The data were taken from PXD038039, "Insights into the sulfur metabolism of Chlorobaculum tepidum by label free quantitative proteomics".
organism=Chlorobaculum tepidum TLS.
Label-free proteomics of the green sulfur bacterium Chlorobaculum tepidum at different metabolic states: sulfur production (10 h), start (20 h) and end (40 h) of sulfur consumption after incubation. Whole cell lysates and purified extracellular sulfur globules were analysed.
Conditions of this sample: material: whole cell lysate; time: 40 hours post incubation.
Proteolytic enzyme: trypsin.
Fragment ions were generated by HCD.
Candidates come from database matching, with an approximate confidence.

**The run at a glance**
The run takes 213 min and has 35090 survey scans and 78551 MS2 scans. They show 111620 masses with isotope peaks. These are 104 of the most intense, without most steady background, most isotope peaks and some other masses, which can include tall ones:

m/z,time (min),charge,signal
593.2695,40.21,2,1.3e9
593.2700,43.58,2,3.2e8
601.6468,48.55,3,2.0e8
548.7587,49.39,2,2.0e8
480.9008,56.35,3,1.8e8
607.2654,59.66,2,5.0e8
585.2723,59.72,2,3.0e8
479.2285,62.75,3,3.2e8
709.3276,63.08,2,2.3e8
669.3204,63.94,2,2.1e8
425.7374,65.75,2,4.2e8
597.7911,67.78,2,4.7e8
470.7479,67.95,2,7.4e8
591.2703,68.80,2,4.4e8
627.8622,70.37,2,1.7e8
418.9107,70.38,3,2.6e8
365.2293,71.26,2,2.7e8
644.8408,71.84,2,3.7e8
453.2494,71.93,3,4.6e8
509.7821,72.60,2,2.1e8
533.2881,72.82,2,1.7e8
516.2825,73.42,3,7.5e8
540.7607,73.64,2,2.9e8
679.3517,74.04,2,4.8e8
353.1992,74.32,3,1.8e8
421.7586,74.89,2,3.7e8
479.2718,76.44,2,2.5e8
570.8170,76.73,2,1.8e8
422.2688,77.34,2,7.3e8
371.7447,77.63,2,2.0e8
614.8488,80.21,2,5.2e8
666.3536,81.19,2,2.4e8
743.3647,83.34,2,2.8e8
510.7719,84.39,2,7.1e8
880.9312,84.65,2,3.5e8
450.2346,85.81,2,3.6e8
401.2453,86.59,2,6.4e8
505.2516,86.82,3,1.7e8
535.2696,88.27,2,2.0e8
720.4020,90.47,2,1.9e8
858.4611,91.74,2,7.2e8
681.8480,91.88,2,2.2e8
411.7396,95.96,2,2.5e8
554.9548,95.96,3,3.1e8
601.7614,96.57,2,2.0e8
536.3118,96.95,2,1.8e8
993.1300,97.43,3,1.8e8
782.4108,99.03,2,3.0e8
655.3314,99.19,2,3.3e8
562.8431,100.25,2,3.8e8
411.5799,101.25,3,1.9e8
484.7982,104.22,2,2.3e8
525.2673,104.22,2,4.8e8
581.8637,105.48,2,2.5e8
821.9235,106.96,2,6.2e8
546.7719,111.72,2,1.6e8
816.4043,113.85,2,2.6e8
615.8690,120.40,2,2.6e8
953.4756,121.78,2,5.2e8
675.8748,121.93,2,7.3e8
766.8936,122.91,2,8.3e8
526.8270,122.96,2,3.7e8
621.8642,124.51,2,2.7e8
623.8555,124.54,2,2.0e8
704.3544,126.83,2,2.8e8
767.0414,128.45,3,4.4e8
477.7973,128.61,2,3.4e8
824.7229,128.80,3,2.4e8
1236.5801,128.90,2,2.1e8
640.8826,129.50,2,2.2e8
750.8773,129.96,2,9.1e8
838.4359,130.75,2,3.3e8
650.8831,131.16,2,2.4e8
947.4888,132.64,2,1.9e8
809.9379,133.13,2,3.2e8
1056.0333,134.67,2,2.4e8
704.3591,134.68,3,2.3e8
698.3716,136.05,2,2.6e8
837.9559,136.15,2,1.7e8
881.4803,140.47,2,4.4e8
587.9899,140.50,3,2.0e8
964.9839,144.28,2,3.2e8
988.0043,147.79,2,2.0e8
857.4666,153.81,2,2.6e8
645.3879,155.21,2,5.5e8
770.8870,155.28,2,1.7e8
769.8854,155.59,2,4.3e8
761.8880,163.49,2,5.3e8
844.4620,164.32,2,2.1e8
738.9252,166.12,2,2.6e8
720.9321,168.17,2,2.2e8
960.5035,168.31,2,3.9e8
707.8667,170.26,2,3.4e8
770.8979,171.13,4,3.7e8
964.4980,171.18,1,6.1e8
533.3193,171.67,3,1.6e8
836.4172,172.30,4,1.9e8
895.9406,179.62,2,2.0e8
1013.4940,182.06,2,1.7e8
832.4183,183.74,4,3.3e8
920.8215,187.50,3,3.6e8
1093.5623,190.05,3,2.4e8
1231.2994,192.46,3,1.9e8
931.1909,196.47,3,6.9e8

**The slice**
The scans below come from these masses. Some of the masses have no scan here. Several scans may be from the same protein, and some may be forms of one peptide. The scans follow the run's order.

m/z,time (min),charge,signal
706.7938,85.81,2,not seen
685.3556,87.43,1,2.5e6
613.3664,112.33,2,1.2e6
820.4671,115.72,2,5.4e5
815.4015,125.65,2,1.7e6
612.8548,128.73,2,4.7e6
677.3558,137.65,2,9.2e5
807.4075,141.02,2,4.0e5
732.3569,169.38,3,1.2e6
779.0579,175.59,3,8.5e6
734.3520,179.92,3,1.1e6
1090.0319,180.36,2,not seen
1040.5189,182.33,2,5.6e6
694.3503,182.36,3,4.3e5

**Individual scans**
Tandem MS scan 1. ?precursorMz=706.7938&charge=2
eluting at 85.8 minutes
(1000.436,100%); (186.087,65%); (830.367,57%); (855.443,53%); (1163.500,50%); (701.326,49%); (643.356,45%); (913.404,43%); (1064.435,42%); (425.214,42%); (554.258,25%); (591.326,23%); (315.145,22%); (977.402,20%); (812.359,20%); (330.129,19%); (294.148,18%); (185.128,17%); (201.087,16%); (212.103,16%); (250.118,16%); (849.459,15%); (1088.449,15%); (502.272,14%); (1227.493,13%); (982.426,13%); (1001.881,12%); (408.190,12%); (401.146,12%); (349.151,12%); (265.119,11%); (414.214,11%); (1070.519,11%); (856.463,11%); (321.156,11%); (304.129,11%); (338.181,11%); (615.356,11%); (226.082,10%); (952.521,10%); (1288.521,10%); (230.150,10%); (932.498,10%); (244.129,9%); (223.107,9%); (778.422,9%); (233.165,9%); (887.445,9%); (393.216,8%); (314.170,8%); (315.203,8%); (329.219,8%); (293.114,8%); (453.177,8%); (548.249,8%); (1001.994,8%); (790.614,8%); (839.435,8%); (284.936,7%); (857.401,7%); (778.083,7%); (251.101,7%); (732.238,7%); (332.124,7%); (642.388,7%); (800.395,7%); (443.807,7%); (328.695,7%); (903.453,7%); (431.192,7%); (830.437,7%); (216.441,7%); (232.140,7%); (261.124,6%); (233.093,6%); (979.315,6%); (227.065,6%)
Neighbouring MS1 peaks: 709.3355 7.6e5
Shortlist:
1) ANYSM(ox)EFESYR: high
Source protein: Elongation factor G (fusA-1, Q8KAG9)
Ion assignments: 186.087 (b2); 321.156 (a3); 332.124 (b3-NH3); 338.181 (y2); 349.151 (b3); 408.190 (y3-NH3); 425.214 (y3); 554.258 (y4); 701.326 (y5); 812.359 (y6-H2O); 830.367 (y6); 913.404 (y7-CH4SO); 977.402 (y7); 1000.436 (y8-CH4SO); 1064.435 (y8); 1163.500 (y9-CH4SO); 1227.493 (y9)

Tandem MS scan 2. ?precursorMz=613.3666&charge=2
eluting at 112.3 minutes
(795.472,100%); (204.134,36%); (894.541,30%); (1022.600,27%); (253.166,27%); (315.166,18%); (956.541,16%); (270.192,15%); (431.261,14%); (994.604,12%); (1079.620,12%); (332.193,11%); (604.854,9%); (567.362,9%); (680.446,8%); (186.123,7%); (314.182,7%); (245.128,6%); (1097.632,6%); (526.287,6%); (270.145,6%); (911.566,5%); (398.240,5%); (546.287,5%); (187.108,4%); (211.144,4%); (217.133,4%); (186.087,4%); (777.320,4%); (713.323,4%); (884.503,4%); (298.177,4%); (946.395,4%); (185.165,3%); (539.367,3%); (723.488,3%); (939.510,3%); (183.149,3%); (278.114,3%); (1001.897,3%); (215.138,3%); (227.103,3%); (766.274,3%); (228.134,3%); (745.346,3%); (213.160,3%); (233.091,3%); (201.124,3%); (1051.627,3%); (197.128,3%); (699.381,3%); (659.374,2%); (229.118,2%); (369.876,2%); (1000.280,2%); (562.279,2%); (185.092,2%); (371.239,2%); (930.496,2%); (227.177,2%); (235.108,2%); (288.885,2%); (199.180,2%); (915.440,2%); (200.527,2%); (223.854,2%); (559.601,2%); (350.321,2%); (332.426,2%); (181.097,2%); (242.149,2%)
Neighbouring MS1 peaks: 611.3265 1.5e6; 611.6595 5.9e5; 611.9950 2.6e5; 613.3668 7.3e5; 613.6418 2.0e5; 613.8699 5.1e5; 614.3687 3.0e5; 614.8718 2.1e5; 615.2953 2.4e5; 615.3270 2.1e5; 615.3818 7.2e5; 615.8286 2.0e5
Shortlist:
1) LRPSILDVQGK: high
Source protein: Phosphoribosylformylglycinamidine synthase subunit PurS (purS, Q8KCS4)
Ion assignments: 185.092 (internal PS); 186.087 (internal QG); 186.123 (y2-H2O); 187.108 (y2-NH3); 199.180 (internal IL-CO); 201.124 (internal SI); 204.134 (y2); 227.177 (internal IL); 228.134 (internal VQ); 229.118 (internal LD); 253.166 (b2-NH3); 270.192 (b2); 298.177 (internal PSI); 314.182 (y3-H2O); 315.166 (y3-NH3); 332.193 (y3); 398.240 (b7^2); 431.261 (y4); 526.287 (internal PSILD); 539.367 (a5); 546.287 (y5); 567.362 (b5); 604.854 (prec-NH3^2); 659.374 (y6); 680.446 (b6); 795.472 (b7); 894.541 (b8); 939.510 (y9-NH3); 956.541 (y9); 994.604 (a9); 1022.600 (b9); 1051.627 (a10); 1079.620 (b10)

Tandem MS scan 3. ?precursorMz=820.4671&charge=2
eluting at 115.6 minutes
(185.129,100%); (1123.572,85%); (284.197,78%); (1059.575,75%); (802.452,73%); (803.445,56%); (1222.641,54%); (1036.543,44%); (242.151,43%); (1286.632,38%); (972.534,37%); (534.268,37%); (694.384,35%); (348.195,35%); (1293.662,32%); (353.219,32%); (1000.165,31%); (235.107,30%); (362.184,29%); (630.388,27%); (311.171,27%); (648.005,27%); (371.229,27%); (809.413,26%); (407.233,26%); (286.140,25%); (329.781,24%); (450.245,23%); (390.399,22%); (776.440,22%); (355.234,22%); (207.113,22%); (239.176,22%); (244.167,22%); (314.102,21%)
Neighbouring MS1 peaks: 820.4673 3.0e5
Shortlist: unidentified
Several fragments fit a peptide of similar m/z: IAVAYSGGLDTSVM(ox)IK/2 at m/z 820.93, with 185.129 (b2); 284.197 (b3); 355.234 (b4); 407.233 (y3); 694.384 (y6); 809.413 (y7); 1123.572 (y11); 1286.632 (y12)

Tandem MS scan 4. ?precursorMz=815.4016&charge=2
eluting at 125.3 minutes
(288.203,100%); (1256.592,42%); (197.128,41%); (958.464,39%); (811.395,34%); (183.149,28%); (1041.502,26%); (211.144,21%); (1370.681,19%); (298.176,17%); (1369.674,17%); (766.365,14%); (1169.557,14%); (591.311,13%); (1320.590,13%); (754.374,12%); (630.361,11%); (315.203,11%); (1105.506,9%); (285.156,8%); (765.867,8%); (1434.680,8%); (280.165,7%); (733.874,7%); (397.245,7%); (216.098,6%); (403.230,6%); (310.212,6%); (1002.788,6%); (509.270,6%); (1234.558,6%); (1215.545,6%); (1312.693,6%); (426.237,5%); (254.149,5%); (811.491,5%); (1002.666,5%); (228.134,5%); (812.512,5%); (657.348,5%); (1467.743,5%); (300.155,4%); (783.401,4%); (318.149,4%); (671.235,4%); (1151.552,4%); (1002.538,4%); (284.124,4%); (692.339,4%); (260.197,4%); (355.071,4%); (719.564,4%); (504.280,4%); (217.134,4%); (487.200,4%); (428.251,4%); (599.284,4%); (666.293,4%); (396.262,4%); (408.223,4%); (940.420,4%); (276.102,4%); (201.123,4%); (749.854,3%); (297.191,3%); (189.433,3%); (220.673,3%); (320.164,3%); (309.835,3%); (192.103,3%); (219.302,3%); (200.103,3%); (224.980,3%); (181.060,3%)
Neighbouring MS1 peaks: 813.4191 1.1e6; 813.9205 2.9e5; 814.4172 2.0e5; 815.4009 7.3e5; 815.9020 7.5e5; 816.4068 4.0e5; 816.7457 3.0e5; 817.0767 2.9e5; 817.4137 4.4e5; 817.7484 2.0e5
Shortlist:
1) VPLSQM(ox)FGYSTDLR: high
Source protein: Elongation factor G (fusA-1, Q8KAG9)
Ion assignments: 183.149 (internal PL-CO); 197.128 (b2); 201.123 (internal LS); 211.144 (internal PL); 216.098 (internal SQ); 276.102 (internal QM(ox)); 280.165 (internal PLS-H2O); 288.203 (y2); 298.176 (internal PLS); 310.212 (b3); 397.245 (b4); 403.230 (y3); 426.237 (internal PLSQ); 504.280 (y4); 591.311 (y5); 733.874 (y13-CH4SO^2); 754.374 (y6); 765.867 (y13^2); 766.365 (y13^2 M+1); 783.401 (prec-CH4SO^2); 811.395 (y7); 958.464 (y8); 1041.502 (y9-CH4SO); 1105.506 (y9); 1169.557 (y10-CH4SO); 1215.545 (y10-H2O); 1256.592 (y11-CH4SO); 1320.590 (y11); 1369.674 (y12-CH4SO); 1370.681 (y12-CH4SO M+1)

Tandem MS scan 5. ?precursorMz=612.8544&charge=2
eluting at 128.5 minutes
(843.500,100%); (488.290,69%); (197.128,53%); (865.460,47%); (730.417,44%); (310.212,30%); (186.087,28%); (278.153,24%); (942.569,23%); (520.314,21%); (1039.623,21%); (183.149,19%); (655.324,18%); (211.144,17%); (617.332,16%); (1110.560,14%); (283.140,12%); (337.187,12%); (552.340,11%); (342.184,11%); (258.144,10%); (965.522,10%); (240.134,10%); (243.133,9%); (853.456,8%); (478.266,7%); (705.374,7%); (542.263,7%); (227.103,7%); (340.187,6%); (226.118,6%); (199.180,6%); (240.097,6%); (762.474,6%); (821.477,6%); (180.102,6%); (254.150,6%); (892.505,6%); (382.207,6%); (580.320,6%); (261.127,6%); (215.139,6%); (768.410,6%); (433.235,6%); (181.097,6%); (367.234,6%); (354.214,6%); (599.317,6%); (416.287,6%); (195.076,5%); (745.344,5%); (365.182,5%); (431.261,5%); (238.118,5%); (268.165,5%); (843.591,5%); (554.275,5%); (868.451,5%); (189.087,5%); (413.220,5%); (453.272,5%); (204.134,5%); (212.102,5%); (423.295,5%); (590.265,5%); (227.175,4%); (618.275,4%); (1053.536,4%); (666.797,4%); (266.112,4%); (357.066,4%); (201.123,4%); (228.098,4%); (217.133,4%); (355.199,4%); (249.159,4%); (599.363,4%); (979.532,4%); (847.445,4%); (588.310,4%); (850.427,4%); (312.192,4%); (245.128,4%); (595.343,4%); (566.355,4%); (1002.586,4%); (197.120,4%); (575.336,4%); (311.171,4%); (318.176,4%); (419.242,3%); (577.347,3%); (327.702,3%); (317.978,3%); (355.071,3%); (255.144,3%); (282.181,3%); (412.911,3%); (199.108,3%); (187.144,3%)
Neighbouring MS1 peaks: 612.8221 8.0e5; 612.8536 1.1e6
Shortlist:
1) ANPVLLEPIMK: high
Source protein: Elongation factor G (fusA-1, Q8KAG9)
Ion assignments: 183.149 (internal PI-CO); 186.087 (b2); 197.128 (internal PV); 199.108 (internal EP-CO); 199.180 (internal LL-CO); 211.144 (internal PI); 212.102 (internal NP); 215.139 (internal LE-CO); 227.103 (internal EP); 227.175 (internal LL); 243.133 (internal LE); 255.144 (a3); 261.127 (y2-NH3); 266.112 (b3-NH3); 278.153 (y2); 283.140 (b3); 310.212 (internal PVL); 311.171 (internal NPV); 340.187 (internal LEP); 342.184 (internal PIM); 354.214 (a4); 365.182 (b4-NH3); 382.207 (b4); 423.295 (internal PVLL); 453.272 (internal LLEP); 478.266 (b5-NH3); 488.290 (y4); 520.314 (y9^2); 552.340 (internal PVLLE); 599.317 (y5-H2O); 617.332 (y5); 730.417 (y6); 843.500 (y7); 942.569 (y8); 1039.623 (y9)

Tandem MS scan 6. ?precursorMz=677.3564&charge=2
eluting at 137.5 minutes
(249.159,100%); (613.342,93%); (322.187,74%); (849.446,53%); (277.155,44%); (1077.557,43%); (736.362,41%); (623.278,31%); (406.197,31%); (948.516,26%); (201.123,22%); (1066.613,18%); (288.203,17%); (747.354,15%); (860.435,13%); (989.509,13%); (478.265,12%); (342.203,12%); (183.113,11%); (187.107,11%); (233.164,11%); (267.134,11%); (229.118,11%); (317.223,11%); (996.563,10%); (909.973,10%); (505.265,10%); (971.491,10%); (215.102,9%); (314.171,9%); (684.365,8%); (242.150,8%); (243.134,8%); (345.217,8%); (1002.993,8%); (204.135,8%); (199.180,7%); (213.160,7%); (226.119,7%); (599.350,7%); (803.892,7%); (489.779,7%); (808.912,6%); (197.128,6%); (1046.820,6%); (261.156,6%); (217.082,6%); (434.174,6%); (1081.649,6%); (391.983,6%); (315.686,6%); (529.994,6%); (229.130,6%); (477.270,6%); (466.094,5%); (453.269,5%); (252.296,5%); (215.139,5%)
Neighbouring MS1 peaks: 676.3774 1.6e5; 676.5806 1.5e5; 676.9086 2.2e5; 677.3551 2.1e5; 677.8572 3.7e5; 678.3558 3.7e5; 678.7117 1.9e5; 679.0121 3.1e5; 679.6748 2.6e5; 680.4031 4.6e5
Shortlist:
1) YIEVIIGEDFR: high
Source protein: Phosphoribosylformylglycinamidine synthase subunit PurS (purS, Q8KCS4)
Ion assignments: 201.123 (internal EV-CO); 213.160 (internal VI); 215.139 (internal IE-CO); 229.118 (internal EV); 243.134 (internal IE); 249.159 (a2); 277.155 (b2); 322.187 (y2); 342.203 (internal IEV); 406.197 (b3); 477.270 (a4); 505.265 (b4); 623.278 (y5); 736.362 (y6); 849.446 (y7); 948.516 (y8); 1077.557 (y9)

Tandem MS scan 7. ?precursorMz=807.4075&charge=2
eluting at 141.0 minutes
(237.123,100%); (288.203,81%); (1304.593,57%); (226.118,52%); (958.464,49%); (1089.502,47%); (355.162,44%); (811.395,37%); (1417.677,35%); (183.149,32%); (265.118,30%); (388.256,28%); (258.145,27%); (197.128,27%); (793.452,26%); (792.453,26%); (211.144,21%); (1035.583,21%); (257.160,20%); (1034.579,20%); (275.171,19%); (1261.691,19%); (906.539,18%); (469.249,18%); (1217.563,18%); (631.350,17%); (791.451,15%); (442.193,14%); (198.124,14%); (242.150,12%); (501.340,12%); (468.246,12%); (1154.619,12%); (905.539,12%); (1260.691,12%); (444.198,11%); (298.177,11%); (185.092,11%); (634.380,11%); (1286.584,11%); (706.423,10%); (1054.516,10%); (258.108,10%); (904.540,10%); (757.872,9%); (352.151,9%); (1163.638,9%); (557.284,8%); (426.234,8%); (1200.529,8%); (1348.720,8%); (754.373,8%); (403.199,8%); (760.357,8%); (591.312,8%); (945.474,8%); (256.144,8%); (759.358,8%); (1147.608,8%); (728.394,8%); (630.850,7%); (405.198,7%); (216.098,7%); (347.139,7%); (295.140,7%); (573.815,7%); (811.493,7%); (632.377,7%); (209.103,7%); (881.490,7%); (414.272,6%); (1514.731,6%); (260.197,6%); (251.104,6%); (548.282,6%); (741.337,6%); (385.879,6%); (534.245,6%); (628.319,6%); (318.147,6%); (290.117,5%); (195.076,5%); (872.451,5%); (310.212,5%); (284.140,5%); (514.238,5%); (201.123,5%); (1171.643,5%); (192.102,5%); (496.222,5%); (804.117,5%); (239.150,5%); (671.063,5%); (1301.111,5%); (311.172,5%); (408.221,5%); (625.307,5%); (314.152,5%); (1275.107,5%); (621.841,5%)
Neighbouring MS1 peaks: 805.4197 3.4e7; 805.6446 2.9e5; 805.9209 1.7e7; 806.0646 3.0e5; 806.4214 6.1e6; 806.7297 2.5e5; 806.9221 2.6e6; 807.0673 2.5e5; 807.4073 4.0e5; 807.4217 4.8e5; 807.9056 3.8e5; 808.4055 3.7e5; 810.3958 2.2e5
Against scan 4, the neutral mass is about 15.99 Da lighter. Recurring here: that scan's b2, b3, y2, y5, y6, y7 and y8. Shifted by that mass, divided by the ion's charge: scan 4's y9 to 1089.502, y11 to 1304.593, y13^2 to 757.872.
Shortlist:
1) VPLSQMFGYSTDLR: fairly high
Source protein: Elongation factor G (fusA-1, Q8KAG9)
Ion assignments: 197.128 (b2); 288.203 (y2); 298.177 (internal PLS); 310.212 (b3); 347.139 (internal SQM); 352.151 (internal YST); 426.234 (internal PLSQ); 591.312 (y5); 754.373 (y6); 757.872 (y13^2); 811.395 (y7); 958.464 (y8); 1089.502 (y9); 1200.529 (y10-NH3); 1217.563 (y10); 1286.584 (y11-H2O); 1304.593 (y11); 1417.677 (y12); 1514.731 (y13)

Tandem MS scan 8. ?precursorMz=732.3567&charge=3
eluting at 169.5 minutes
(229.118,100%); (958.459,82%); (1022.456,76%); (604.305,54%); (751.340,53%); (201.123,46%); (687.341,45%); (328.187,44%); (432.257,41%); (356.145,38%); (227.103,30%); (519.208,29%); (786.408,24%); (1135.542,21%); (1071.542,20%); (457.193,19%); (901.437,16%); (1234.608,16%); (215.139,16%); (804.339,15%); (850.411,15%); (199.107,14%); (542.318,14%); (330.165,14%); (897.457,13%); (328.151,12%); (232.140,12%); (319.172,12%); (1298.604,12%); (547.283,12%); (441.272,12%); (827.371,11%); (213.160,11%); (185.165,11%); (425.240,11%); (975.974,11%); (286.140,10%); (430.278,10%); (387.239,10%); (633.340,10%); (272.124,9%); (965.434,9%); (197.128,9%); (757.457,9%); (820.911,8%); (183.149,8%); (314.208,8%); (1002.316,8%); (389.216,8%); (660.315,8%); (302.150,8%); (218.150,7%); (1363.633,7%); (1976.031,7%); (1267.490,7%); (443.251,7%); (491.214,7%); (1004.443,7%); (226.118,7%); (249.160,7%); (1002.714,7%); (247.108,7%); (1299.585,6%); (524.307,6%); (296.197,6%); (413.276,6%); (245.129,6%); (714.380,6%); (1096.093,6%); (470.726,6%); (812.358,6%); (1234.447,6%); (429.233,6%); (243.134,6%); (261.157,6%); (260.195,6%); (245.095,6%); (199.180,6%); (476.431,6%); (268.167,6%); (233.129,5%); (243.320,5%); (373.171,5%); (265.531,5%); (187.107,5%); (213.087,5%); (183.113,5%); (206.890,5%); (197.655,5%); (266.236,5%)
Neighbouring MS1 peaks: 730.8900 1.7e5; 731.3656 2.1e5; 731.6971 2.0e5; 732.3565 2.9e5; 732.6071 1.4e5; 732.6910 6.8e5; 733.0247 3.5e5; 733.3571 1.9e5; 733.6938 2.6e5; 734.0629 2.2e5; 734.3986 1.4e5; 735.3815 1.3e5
Shortlist:
1) VEVITPEEYLGDVM(ox)GDLSGR: high
Source protein: Elongation factor G (fusA-1, Q8KAG9)
Ion assignments: 185.165 (internal VI-CO); 197.128 (internal IT-H2O); 199.107 (internal TP); 201.123 (a2); 213.160 (internal VI); 215.139 (internal IT); 227.103 (internal PE); 229.118 (b2); 232.140 (y2); 272.124 (internal GDV); 286.140 (internal LGD); 296.197 (internal VIT-H2O); 314.208 (internal VIT); 319.172 (y3); 328.151 (internal TPE); 328.187 (b3); 356.145 (internal PEE); 373.171 (internal GDLS); 413.276 (a4); 432.257 (y4); 441.272 (b4); 443.251 (internal EVIT); 457.193 (internal TPEE); 519.208 (internal PEEY); 524.307 (b5-H2O); 542.318 (b5); 547.283 (y5); 604.305 (y6); 687.341 (y7-CH4SO); 751.340 (y7); 786.408 (y8-CH4SO); 827.371 (y15^2); 850.411 (y8); 897.457 (b8); 901.437 (y9-CH4SO); 958.459 (y10-CH4SO); 965.434 (y9); 1004.443 (y10-H2O); 1022.456 (y10); 1071.542 (y11-CH4SO); 1135.542 (y11); 1234.608 (y12-CH4SO); 1298.604 (y12)

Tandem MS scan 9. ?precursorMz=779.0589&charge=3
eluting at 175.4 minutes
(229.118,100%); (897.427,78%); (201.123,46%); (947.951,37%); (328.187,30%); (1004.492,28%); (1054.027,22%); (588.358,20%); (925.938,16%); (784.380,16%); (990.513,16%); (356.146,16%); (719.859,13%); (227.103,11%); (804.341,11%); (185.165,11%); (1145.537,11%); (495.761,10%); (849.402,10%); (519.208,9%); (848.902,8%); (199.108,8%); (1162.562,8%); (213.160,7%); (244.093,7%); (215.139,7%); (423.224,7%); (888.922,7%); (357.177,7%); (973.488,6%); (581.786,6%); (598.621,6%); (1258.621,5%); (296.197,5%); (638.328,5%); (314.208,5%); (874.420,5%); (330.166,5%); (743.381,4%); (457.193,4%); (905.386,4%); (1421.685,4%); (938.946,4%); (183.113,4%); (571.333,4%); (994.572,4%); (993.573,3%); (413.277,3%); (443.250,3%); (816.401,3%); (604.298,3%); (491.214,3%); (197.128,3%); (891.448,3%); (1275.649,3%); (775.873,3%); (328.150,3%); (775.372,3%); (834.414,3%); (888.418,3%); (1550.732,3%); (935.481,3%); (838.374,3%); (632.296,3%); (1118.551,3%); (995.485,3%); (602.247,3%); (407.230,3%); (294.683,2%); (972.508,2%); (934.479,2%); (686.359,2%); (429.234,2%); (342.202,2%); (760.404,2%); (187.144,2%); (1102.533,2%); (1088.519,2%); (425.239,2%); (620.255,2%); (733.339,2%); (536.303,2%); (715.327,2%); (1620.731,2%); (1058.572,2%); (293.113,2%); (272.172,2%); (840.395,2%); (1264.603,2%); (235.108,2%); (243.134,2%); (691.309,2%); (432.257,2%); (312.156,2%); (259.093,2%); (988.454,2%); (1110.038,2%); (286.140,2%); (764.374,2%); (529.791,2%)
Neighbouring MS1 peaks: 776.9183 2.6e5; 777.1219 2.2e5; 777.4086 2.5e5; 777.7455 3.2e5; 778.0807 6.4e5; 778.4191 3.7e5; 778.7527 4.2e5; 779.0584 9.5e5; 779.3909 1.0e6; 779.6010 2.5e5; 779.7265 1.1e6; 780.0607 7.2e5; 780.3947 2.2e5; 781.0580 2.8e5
Against scan 8, the neutral mass is about 140.11 Da heavier. Recurring here: that scan's b2 and b3. Moved by the same mass, divided by the ion's charge: scan 8's y7 to 891.448 (y8 here), y8 to 990.513 (y9 here), y10 to 1162.562 (y11 here), y11 to 1275.649 (y12 here), y15^2 to 897.427 (y16^2 here).
Shortlist:
1) VEVITPEEYLGDVMGDLSGRR: high
Source protein: Elongation factor G (fusA-1, Q8KAG9)
Ion assignments: 185.165 (internal VI-CO); 187.144 (internal IT-CO); 197.128 (internal IT-H2O); 199.108 (internal TP); 201.123 (a2); 213.160 (internal VI); 215.139 (internal IT); 227.103 (internal PE); 229.118 (b2); 259.093 (internal EE); 286.140 (internal LGD); 293.113 (internal EY); 294.683 (y5^2); 296.197 (internal VIT-H2O); 314.208 (internal VIT); 328.150 (internal TPE); 328.187 (b3); 342.202 (internal EVI); 356.146 (internal PEE); 443.250 (internal EVIT); 457.193 (internal TPEE); 495.761 (y9^2); 519.208 (internal PEEY); 571.333 (y5-NH3); 581.786 (y11^2); 588.358 (y5); 632.296 (internal PEEYL); 638.328 (y12^2); 686.359 (y6-NH3); 719.859 (y13^2); 743.381 (y7-NH3); 760.404 (y7); 775.372 (y14-H2O^2); 775.873 (y14-NH3^2); 784.380 (y14^2); 840.395 (y15-NH3^2); 848.902 (y15^2); 849.402 (y15^2 M+1); 874.420 (y8-NH3); 888.418 (y16-H2O^2); 888.922 (y16-NH3^2); 891.448 (y8); 897.427 (y16^2); 938.946 (y17-H2O^2); 947.951 (y17^2); 972.508 (y9-H2O); 973.488 (y9-NH3); 990.513 (y9); 995.485 (y18-H2O^2); 1004.492 (y18^2); 1054.027 (y19^2); 1088.519 (y10-NH3); 1110.038 (y20-NH3^2); 1118.551 (y20^2); 1145.537 (y11-NH3); 1162.562 (y11); 1258.621 (y12-NH3); 1275.649 (y12); 1421.685 (y13-NH3); 1550.732 (y14-NH3)

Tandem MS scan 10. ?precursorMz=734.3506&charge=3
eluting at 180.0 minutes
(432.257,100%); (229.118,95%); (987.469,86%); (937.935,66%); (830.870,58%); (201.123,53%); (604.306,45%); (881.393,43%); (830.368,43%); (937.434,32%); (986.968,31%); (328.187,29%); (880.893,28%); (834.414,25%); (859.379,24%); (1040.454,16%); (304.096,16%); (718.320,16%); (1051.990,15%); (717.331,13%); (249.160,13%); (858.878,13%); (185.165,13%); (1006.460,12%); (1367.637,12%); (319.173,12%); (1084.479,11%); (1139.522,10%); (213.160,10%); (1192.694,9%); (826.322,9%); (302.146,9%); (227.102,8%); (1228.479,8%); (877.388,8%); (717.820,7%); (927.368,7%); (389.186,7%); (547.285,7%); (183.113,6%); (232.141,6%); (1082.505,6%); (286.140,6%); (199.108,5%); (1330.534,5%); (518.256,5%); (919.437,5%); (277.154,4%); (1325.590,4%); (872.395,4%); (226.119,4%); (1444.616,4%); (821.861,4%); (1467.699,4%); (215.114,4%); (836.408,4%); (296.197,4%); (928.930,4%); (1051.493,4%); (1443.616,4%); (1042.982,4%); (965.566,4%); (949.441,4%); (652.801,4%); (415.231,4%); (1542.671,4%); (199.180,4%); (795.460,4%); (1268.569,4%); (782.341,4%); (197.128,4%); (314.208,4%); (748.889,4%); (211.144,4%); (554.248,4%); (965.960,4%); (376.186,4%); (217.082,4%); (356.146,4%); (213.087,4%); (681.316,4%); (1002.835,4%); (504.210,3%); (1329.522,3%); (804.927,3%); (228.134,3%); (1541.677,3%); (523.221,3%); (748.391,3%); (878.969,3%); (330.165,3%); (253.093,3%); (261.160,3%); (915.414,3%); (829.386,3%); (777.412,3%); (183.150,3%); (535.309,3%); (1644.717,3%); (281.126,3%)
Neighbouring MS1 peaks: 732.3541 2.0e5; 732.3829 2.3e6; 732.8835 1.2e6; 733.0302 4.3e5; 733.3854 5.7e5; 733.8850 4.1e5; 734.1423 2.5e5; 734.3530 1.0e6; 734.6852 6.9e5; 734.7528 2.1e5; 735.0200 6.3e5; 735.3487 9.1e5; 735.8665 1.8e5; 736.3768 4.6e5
Compared with scan 8, this peptide measures about 5.98 Da heavier. The peaks in common include scan 8's b2, b3, y2, y3, y4, y5 and y6. Shifted by that mass, divided by the ion's charge: scan 8's y15^2 to 830.368.
Shortlist:
1) VEVITPEEYLGDVMGDLSGR plus a sodium ion in place of a proton (+21.982 Da), site not determined: fairly high
Source protein: Elongation factor G (fusA-1, Q8KAG9)
Ion assignments: 185.165 (internal VI-CO); 199.108 (internal TP); 201.123 (a2); 213.160 (internal VI); 215.114 (y2-NH3); 227.102 (internal PE); 229.118 (b2); 232.141 (y2); 249.160 (internal YL-CO); 277.154 (internal YL); 286.140 (internal LGD); 296.197 (internal VIT-H2O); 302.146 (y3-NH3); 304.096 (internal MGD); 314.208 (internal VIT); 319.173 (y3); 328.187 (b3); 415.231 (y4-NH3); 432.257 (y4); 547.285 (y5); 604.306 (y6); 718.320 (y7-NH3); 821.861 (y15-NH3^2); 830.368 (y15^2); 830.870 (y15^2 M+1); 834.414 (y8); 880.893 (y16^2); 881.393 (y16^2 M+1); 919.437 (b8); 928.930 (y17-NH3^2); 937.434 (y17^2); 937.935 (y17^2 M+1); 949.441 (y9); 986.968 (y18^2); 1006.460 (y10); 1042.982 (y19-NH3^2); 1051.493 (y19^2); 1082.505 (b9); 1367.637 (b12)

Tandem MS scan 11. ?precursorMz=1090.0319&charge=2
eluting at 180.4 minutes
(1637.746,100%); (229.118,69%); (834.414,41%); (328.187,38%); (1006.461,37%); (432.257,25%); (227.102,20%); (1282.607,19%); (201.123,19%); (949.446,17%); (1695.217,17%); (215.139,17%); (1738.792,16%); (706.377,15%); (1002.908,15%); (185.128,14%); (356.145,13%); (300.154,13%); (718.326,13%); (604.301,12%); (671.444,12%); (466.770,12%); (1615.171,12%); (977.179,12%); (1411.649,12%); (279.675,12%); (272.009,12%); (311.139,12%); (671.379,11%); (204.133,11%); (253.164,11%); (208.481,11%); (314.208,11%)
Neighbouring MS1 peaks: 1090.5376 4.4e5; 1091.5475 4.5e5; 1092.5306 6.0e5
Compared with scan 8, the neutral mass is about 16.00 Da lighter. Recurring here: that scan's b2, b3, y4 and y6. Moved by the same mass: scan 8's y8 to 834.414, y9 to 949.446, y10 to 1006.461, y12 to 1282.607.
Shortlist:
1) VEVITPEEYLGDVMGDLSGR: high
Source protein: Elongation factor G (fusA-1, Q8KAG9)
Ion assignments: 201.123 (a2); 215.139 (internal IT); 227.102 (internal PE); 229.118 (b2); 314.208 (internal VIT); 328.187 (b3); 356.145 (internal PEE); 432.257 (y4); 604.301 (y6); 834.414 (y8); 949.446 (y9); 1006.461 (y10); 1282.607 (y12); 1411.649 (y13); 1637.746 (y15); 1738.792 (y16)

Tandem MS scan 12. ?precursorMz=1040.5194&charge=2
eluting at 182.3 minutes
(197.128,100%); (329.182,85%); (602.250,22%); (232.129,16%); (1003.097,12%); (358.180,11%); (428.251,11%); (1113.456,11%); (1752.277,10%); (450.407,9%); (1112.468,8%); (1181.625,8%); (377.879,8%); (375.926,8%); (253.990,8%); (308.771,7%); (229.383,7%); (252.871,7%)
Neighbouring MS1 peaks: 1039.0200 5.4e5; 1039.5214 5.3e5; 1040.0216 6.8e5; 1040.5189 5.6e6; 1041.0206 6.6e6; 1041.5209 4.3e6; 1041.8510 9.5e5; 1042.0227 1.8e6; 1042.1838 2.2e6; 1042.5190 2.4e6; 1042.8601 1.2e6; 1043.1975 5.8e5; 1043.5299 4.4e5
Shortlist:
1) LLSNPIM(ox)EDFSFELVPVN: low
Source protein: Phosphoribosylformylglycinamidine synthase subunit PurS (purS, Q8KCS4), if the peptide is right
Ion assignments: 232.129 (y2); 329.182 (y3); 358.180 (internal PIM(ox)); 428.251 (b4); 602.250 (internal PIM(ox)ED)

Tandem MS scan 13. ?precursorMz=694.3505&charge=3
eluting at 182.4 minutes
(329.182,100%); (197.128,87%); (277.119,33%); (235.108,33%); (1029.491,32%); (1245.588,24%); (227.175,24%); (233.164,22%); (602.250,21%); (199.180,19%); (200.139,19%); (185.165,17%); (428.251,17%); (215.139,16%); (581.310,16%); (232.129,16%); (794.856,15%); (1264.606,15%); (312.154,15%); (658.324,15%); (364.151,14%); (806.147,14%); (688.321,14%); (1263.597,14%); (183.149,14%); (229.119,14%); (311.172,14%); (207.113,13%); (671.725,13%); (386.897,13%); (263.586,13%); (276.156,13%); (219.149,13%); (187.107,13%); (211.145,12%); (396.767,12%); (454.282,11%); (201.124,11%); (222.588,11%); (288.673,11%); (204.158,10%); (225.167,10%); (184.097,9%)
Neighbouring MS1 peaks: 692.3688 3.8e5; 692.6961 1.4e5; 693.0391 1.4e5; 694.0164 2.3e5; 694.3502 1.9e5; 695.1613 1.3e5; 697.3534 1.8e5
Shortlist:
1) LLSNPIM(ox)EDFSFELVPVN isolated at M+1: fairly high
Source protein: Phosphoribosylformylglycinamidine synthase subunit PurS (purS, Q8KCS4)
Ion assignments: 199.180 (a2); 227.175 (b2); 232.129 (y2); 311.172 (y3-H2O); 312.154 (y3-NH3); 329.182 (y3); 364.151 (internal SFE); 428.251 (b4); 602.250 (internal PIM(ox)ED); 1029.491 (b9); 1245.588 (b11-H2O); 1263.597 (b11); 1264.606 (b11 M+1)

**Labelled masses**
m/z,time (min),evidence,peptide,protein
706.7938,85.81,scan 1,ANYSM(ox)EFESYR,fusA-1
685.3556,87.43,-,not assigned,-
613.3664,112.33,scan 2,LRPSILDVQGK,purS
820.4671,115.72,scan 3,not assigned,-
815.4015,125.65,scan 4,VPLSQM(ox)FGYSTDLR,fusA-1
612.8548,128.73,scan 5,ANPVLLEPIMK,fusA-1
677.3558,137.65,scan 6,YIEVIIGEDFR,purS
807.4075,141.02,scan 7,VPLSQMFGYSTDLR,fusA-1
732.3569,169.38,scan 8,VEVITPEEYLGDVM(ox)GDLSGR,fusA-1
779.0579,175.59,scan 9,VEVITPEEYLGDVMGDLSGRR,fusA-1
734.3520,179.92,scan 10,"VEVITPEEYLGDVMGDLSGR and a sodium ion in place of a proton (+21.982 Da), position not fixed by the fragments",fusA-1
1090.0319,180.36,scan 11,VEVITPEEYLGDVMGDLSGR,fusA-1
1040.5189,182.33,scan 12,LLSNPIM(ox)EDFSFELVPVN (uncertain),"purS, if the peptide is right"
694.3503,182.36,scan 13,LLSNPIM(ox)EDFSFELVPVN isolated at M+1,purS

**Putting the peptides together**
- Scans 1, 4, 5, 7, 8, 9, 10 and 11: 5 peptides of Elongation factor G (fusA-1, Q8KAG9). These scans cover residues 604-635, 654-667 and 674-684 of its 704 residues.
- Scans 2, 6 and 13: 3 peptides of Phosphoribosylformylglycinamidine synthase subunit PurS (purS, Q8KCS4). These scans cover residues 11-21, 43-53 and 67-84 of its 84 residues. Scan 12 may belong here too.